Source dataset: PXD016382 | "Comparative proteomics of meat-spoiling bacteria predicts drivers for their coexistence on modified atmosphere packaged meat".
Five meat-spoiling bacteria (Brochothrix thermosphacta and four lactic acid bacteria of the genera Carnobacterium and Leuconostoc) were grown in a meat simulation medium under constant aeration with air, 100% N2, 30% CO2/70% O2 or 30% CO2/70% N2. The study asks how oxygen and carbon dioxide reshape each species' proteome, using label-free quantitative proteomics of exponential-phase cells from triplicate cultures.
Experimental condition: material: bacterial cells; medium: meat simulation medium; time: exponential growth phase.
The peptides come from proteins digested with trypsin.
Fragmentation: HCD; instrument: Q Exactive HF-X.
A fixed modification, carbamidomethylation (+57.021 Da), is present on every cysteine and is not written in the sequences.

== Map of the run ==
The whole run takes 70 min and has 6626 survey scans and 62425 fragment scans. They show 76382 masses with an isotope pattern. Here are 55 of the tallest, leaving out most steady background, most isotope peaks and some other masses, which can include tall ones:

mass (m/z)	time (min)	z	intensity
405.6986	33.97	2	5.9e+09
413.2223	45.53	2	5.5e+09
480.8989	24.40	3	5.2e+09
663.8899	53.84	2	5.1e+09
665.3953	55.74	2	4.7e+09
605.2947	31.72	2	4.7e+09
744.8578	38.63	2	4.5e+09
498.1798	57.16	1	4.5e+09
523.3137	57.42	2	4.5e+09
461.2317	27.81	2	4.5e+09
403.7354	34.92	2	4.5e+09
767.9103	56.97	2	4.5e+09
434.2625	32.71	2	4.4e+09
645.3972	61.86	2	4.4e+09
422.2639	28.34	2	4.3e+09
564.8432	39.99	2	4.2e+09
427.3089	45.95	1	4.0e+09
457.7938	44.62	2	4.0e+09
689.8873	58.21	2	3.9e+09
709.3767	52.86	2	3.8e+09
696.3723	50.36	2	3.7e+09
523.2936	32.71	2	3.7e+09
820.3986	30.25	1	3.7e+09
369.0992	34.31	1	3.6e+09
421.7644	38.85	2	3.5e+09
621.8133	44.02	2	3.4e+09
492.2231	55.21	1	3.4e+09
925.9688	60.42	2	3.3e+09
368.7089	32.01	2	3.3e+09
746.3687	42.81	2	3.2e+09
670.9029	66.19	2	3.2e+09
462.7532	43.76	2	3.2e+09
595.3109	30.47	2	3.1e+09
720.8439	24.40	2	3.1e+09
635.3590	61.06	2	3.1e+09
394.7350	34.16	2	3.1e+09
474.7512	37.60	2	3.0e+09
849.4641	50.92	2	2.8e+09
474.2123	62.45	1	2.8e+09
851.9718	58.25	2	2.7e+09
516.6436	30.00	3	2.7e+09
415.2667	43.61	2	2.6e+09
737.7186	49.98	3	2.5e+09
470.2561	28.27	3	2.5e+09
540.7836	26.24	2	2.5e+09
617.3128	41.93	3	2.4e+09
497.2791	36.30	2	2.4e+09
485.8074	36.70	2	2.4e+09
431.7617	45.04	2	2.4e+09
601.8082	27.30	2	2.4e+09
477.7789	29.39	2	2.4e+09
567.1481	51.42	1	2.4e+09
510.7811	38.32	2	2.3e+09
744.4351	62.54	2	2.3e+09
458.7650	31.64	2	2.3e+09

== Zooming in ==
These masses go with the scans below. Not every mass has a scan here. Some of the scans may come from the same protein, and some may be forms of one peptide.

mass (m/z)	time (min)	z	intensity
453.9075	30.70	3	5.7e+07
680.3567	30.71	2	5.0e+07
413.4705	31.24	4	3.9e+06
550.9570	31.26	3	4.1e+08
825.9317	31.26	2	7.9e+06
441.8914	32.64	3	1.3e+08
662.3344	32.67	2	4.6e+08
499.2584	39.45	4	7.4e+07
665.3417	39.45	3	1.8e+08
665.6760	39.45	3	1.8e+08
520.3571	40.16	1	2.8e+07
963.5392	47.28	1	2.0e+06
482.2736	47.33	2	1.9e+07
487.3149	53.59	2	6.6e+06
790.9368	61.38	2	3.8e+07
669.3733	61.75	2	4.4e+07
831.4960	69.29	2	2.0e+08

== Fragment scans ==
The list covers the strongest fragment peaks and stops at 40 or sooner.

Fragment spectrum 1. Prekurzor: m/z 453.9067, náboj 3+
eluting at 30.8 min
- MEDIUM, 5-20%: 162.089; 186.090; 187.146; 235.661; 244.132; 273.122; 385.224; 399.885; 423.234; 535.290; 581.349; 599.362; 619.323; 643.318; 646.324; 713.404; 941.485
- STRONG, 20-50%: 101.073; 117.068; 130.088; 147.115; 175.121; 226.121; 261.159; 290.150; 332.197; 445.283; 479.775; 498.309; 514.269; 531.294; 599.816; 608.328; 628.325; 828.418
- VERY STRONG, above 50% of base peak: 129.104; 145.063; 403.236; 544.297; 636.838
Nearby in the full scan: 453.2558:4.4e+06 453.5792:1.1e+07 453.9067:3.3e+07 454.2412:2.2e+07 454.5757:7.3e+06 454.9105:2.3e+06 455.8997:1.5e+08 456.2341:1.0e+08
Best match: SGQELREDLANK (0.99)
Source protein: YtxH domain-containing protein (RAK27_06805, A0AAW9K207)
Peak identities: 129.104 is y1-H2O, 636.838 is y11(2+), 145.063 is b2, 544.297 is y9(2+), 117.068 is a2, 147.115 is y1, 599.816 is y10-NH3(2+), 101.073 is Imm-Q, 479.775 is y8(2+), 261.159 is y2, 608.328 is y10(2+), 130.088 is y1-NH3, 514.269 is LRED internal, 628.325 is y11-NH3(2+), 445.283 is y4, 332.197 is y3, 244.132 is y2-NH3, 186.090 is GQ internal, 423.234 is y7(2+), 273.122 is b3, 535.290 is y9-H2O(2+)
Likely also present: VRELTNDQLDR, 3+, precursor 453.58. Ions: 175.121 is y1, 290.150 is y2, 385.224 is b3, 403.236 is y3, 498.309 is b4, 531.294 is y4, 599.362 is b5, 646.324 is y5, 713.404 is b6

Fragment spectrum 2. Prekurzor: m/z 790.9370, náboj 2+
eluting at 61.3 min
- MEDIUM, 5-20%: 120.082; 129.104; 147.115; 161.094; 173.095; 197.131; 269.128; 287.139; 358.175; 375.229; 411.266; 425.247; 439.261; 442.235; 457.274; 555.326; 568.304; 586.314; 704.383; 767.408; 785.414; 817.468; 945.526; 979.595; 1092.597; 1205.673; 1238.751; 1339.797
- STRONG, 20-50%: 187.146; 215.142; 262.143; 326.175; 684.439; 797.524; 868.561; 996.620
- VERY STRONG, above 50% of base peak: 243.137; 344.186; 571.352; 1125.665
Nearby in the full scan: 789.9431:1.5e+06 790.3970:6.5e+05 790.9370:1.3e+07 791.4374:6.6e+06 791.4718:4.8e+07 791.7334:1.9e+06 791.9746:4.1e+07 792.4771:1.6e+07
Best match: SKNGGFLLGAFIGGTAA (0.90)
Source protein: YtxH domain-containing protein (RAK27_06805, A0AAW9K207)
Peak identities: 262.143 is y3, 1092.597 is b11, 120.082 is Imm-F, 161.094 is y2, 358.175 is y5-H2O, 817.468 is b8, 945.526 is b10, 704.383 is b7, 1205.673 is b12

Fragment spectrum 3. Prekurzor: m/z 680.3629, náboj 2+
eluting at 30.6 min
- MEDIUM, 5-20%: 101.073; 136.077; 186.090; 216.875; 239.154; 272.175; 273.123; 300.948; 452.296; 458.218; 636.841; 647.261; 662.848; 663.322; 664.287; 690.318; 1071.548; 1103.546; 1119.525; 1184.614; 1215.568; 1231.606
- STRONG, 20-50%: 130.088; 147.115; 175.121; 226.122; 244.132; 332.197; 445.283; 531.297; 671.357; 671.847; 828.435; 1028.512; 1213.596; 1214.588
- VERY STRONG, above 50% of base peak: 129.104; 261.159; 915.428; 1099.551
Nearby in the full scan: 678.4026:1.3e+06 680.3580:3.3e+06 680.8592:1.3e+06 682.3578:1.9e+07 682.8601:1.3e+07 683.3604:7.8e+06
Same neutral mass as scan 1, at another charge and at about the same time. Recurring here: that scan's b3, y1, y2, y3, y4 and y11(2+).
Best match: SGQELREDLANK (0.90)
Source protein: YtxH domain-containing protein (RAK27_06805, A0AAW9K207)
Peak identities: 129.104 is y1-H2O, 1099.551 is b10, 915.428 is b8, 261.159 is y2, 671.847 is precursor-NH3(2+), 147.115 is y1, 671.357 is b6, 445.283 is y4, 1213.596 is b11, 1028.512 is b9, 828.435 is y7-NH3, 130.088 is y1-NH3, 332.197 is y3, 244.132 is y2-NH3, 101.073 is Imm-Q, 273.123 is b3, 458.218 is b8(2+), 636.841 is y11(2+), 186.090 is GQ internal

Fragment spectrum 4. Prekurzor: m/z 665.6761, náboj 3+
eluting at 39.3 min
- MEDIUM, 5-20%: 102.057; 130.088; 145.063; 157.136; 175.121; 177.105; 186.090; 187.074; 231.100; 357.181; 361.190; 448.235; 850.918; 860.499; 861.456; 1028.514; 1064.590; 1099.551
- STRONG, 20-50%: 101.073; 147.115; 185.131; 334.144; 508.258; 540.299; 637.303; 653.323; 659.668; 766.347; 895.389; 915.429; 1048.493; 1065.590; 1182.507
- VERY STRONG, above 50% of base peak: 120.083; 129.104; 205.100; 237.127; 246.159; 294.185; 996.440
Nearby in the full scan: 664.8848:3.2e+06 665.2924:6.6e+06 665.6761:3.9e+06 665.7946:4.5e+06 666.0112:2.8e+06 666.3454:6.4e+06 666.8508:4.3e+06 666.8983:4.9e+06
Best match: SGQELREDLANKTEEFK as its M+1 isotope (0.90)
Source protein: YtxH domain-containing protein (RAK27_06805, A0AAW9K207)
Peak identities: 120.083 is Imm-F, 294.185 is y2, 129.104 is y1-H2O, 915.429 is b8, 147.115 is y1, 653.323 is y5, 659.668 is precursor-NH3(3+), 540.299 is y9(2+), 101.073 is Imm-Q, 850.918 is b15(2+), 130.088 is y1-NH3, 861.456 is y14(2+), 102.057 is Imm-E, 1028.514 is b9, 1099.551 is b10, 145.063 is b2, 448.235 is y7(2+)

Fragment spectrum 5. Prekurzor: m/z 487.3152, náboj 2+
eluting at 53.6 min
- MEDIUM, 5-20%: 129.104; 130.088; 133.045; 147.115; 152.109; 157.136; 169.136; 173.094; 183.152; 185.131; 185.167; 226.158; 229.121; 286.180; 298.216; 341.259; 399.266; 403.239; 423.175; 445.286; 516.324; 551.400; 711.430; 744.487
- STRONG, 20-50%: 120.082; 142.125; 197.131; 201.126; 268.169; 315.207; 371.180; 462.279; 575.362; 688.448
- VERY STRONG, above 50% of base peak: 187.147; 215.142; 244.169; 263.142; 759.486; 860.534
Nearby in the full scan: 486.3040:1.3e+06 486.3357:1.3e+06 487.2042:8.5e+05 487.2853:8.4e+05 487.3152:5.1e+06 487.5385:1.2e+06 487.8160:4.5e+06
Best match: ITALLFAPK (0.99)
Source protein: YtxH domain-containing protein (RAK27_06805, A0AAW9K207)
Peak identities: 759.486 is y7, 187.147 is a2, 244.169 is y2, 860.534 is y8, 215.142 is b2, 197.131 is b2-H2O, 688.448 is y6, 315.207 is y3, 575.362 is y5, 268.169 is b3-H2O, 462.279 is y4, 120.082 is Imm-F, 129.104 is y1-H2O, 147.115 is y1, 286.180 is b3, 298.216 is ALL internal, 185.131 is AL internal, 445.286 is ALLF internal, 173.094 is TA internal, 226.158 is y2-H2O, 157.136 is AL-CO internal, 399.266 is b4, 130.088 is y1-NH3

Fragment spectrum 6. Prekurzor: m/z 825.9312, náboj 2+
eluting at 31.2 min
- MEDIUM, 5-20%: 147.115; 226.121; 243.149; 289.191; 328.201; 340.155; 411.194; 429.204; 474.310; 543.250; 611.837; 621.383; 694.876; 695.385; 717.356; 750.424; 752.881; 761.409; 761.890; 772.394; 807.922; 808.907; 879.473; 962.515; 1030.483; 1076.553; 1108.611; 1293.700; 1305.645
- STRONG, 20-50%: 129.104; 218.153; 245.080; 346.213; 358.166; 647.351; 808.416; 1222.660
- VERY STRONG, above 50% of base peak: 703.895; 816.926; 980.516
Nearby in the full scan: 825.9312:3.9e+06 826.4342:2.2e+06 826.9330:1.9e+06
Best match: EDLANKTEEFKGAAK (0.99)
Source protein: YtxH domain-containing protein (RAK27_06805, A0AAW9K207)
Peak identities: 816.926 is precursor-H2O(2+), 703.895 is y13(2+), 980.516 is y9, 346.213 is y4, 358.166 is b3, 245.080 is b2, 1222.660 is y11, 129.104 is y1-H2O, 218.153 is y2, 647.351 is y12(2+), 1108.611 is y10, 340.155 is b3-H2O, 879.473 is y8, 621.383 is y6, 611.837 is y11(2+), 750.424 is y7, 474.310 is y5, 761.409 is y14(2+), 243.149 is NK internal, 147.115 is y1, 752.881 is b14(2+), 429.204 is b4, 1293.700 is y12, 543.250 is b5, 695.385 is y13-NH3(2+), 328.201 is y4-H2O, 289.191 is y3, 1305.645 is b11, 411.194 is b4-H2O, 962.515 is y9-H2O, 717.356 is b13(2+), 1030.483 is b9, 772.394 is b7

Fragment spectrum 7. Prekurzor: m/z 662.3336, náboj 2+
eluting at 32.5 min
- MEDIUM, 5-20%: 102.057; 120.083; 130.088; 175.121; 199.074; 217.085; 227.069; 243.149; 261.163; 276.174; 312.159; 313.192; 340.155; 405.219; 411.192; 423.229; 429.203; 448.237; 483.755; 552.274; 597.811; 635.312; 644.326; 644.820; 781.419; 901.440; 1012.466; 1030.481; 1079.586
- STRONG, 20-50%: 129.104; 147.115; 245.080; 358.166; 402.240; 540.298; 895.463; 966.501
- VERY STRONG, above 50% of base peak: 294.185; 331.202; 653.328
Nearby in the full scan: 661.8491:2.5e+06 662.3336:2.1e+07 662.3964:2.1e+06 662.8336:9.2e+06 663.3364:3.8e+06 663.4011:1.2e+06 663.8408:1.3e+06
Against scan 6, the neutral mass is about 327.20 Da lighter. Recurring here: that scan's b2, b3, b4, b9 and y1. Moved by the same mass: that scan's y6 to 294.185 (y2 here), y7 to 423.229 (y3 here), y8 to 552.274 (y4 here), y10 to 781.419 (y6 here), y11 to 895.463 (y7 here).
Best match: EDLANKTEEFK (0.99)
Source protein: YtxH domain-containing protein (RAK27_06805, A0AAW9K207)
Peak identities: 653.328 is precursor-H2O(2+), 294.185 is y2, 245.080 is b2, 540.298 is y9(2+), 147.115 is y1, 966.501 is y8, 129.104 is y1-H2O, 895.463 is y7, 358.166 is b3, 120.083 is Imm-F, 130.088 is y1-NH3, 781.419 is y6, 340.155 is b3-H2O, 597.811 is y10(2+), 1030.481 is b9, 483.755 is y8(2+), 227.069 is b2-H2O, 423.229 is y3, 552.274 is y4, 217.085 is a2, 276.174 is y2-H2O, 405.219 is y3-H2O, 411.192 is b4-H2O, 635.312 is y5-H2O, 1012.466 is b9-H2O, 1079.586 is y9, 243.149 is NK internal, 102.057 is a1, 448.237 is y7(2+), 901.440 is b8, 429.203 is b4

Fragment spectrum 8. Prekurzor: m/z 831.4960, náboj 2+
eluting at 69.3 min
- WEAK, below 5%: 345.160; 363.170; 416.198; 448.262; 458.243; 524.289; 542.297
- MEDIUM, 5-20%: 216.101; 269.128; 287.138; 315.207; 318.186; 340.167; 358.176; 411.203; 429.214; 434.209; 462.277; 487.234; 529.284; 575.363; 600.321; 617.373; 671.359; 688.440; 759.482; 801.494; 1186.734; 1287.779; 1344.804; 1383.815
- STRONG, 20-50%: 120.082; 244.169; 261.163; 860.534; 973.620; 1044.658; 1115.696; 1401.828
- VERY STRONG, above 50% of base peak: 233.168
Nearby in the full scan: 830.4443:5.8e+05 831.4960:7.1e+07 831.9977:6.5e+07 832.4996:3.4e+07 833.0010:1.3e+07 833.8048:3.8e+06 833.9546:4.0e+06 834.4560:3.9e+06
Relative to scan 5, this peptide measures about 688.36 Da heavier. Shared peaks include scan 5's y2, y3, y4, y5, y7 and y8.
Best match: FIGGTAAAITALLFAPK (0.99)
Source protein: YtxH domain-containing protein (RAK27_06805, A0AAW9K207)
Peak identities: 233.168 is a2, 120.082 is Imm-F, 1401.828 is y15, 1044.658 is y10, 1115.696 is y11, 860.534 is y8, 973.620 is y9, 244.169 is y2, 261.163 is b2, 1186.734 is y12, 315.207 is y3, 462.277 is y4, 759.482 is y7, 529.284 is b6-H2O, 575.363 is y5, 1287.779 is y13, 600.321 is b7-H2O, 1344.804 is y14, 318.186 is b3, 671.359 is b8-H2O, 216.101 is GGT internal, 1383.815 is y15-H2O, 287.138 is GGTA internal, 458.243 is b5-H2O

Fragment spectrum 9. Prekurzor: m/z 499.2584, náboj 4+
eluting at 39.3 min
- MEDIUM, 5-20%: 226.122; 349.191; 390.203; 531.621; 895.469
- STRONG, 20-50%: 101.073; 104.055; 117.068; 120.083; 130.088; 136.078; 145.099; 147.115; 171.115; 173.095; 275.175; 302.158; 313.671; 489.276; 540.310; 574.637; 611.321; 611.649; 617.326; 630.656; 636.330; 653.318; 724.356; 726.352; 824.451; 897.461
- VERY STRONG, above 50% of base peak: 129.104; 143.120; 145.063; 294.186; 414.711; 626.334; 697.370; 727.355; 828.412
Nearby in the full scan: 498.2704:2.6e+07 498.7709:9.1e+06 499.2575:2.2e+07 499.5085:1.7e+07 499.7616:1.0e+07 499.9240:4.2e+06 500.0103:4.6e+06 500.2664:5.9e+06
Compared with scan 1, the neutral mass is about 634.31 Da heavier. The peaks in common include scan 1's b2 and y1. Moved by the same mass: scan 1's y2 to 895.469 (y7 here).
Best match: SGQELREDLANKTEEFK (0.99)
Source protein: YtxH domain-containing protein (RAK27_06805, A0AAW9K207)
Peak identities: 129.104 is y1-H2O, 294.186 is y2, 145.063 is b2, 117.068 is a2, 653.318 is y5, 147.115 is y1, 636.330 is y16(3+), 574.637 is y14(3+), 130.088 is y1-NH3, 120.083 is Imm-F, 101.073 is Imm-Q, 617.326 is y15(3+), 895.469 is y7, 531.621 is y13(3+)

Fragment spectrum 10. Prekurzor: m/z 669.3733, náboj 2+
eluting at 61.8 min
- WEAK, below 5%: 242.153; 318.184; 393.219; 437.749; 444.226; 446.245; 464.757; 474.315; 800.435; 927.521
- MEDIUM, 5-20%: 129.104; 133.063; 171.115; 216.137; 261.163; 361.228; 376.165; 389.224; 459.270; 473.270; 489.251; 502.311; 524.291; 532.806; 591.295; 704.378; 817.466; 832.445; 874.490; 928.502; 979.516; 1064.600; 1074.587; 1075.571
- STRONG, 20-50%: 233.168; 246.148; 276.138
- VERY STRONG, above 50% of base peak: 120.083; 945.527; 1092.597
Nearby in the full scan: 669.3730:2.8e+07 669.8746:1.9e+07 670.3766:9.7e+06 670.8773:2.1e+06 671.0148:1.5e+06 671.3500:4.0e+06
Against scan 2, this peptide measures about 243.13 Da lighter. Shared peaks include that scan's b7, b8, b10 and b11.
Best match: SKNGGFLLGAFIGG (0.98)
Source protein: YtxH domain-containing protein (RAK27_06805, A0AAW9K207)
Peak identities: 120.083 is Imm-F, 1092.597 is b11, 945.527 is b10, 246.148 is y3, 233.168 is FL-CO internal, 276.138 is GAF internal, 261.163 is FL internal, 171.115 is LG internal, 133.063 is y2, 389.224 is LGAF internal, 817.466 is b8, 704.378 is b7, 1075.571 is b11-NH3, 216.137 is b2, 874.490 is b9, 473.270 is b10(2+), 1074.587 is b11-H2O, 928.502 is b10-NH3, 591.295 is b6, 1064.600 is a11, 376.165 is NGGF internal, 800.435 is b8-NH3, 437.749 is b9(2+), 464.757 is b10-NH3(2+), 393.219 is y4, 927.521 is b10-H2O, 318.184 is GFL internal, 444.226 is b5, 242.153 is LGA internal

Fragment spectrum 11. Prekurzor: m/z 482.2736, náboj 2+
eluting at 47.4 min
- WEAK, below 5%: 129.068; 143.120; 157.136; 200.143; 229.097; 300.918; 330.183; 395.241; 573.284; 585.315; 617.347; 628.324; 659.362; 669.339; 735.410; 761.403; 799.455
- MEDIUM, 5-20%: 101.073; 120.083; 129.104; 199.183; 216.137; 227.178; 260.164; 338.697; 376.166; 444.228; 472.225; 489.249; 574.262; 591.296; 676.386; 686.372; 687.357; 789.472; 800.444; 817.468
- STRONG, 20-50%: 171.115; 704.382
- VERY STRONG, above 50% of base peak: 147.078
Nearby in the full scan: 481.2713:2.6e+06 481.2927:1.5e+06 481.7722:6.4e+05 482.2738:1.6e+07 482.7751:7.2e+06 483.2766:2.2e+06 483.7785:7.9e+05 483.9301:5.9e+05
Against scan 10, the neutral mass is about 374.20 Da lighter. Recurring here: scan 10's b2, b5, b6, b7 and b8.
Best match: SKNGGFLLGA (0.99)
Source protein: YtxH domain-containing protein (RAK27_06805, A0AAW9K207)
Peak identities: 147.078 is y2, 704.382 is b7, 171.115 is LG internal, 260.164 is y3, 591.296 is b6, 817.468 is b8, 687.357 is b7-NH3, 120.083 is Imm-F, 216.137 is b2, 376.166 is NGGF internal, 686.372 is b7-H2O, 199.183 is LL-CO internal, 676.386 is a7, 800.444 is b8-NH3, 227.178 is LL internal, 444.228 is b5, 789.472 is a8, 129.068 is y2-H2O, 330.183 is b3, 229.097 is NGG internal, 799.455 is b8-H2O, 143.120 is LG-CO internal, 573.284 is b6-H2O

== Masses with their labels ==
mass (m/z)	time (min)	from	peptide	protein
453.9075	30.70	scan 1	SGQELREDLANK	YtxH domain-containing protein (A0AAW9K207)
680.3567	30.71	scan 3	SGQELREDLANK	YtxH domain-containing protein (A0AAW9K207)
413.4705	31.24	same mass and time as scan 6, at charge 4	EDLANKTEEFKGAAK	YtxH domain-containing protein (A0AAW9K207)
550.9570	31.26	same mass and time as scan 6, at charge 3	EDLANKTEEFKGAAK	YtxH domain-containing protein (A0AAW9K207)
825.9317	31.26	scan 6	EDLANKTEEFKGAAK	YtxH domain-containing protein (A0AAW9K207)
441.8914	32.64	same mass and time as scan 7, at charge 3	EDLANKTEEFK	YtxH domain-containing protein (A0AAW9K207)
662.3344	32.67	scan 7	EDLANKTEEFK	YtxH domain-containing protein (A0AAW9K207)
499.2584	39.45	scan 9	SGQELREDLANKTEEFK	YtxH domain-containing protein (A0AAW9K207)
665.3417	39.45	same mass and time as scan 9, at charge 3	SGQELREDLANKTEEFK	YtxH domain-containing protein (A0AAW9K207)
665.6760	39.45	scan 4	SGQELREDLANKTEEFK as its M+1 isotope	YtxH domain-containing protein (A0AAW9K207)
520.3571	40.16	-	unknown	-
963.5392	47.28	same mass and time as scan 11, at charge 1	SKNGGFLLGA	YtxH domain-containing protein (A0AAW9K207)
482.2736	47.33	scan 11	SKNGGFLLGA	YtxH domain-containing protein (A0AAW9K207)
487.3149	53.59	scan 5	ITALLFAPK	YtxH domain-containing protein (A0AAW9K207)
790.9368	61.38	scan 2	SKNGGFLLGAFIGGTAA	YtxH domain-containing protein (A0AAW9K207)
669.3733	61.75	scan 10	SKNGGFLLGAFIGG	YtxH domain-containing protein (A0AAW9K207)
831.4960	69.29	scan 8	FIGGTAAAITALLFAPK	YtxH domain-containing protein (A0AAW9K207)

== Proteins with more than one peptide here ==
- Scans 1, 2, 3, 4, 5, 6, 7, 8, 9, 10 and 11: 9 peptides of YtxH domain-containing protein (RAK27_06805, A0AAW9K207). These scans cover residues 2-49 of its 177 residues.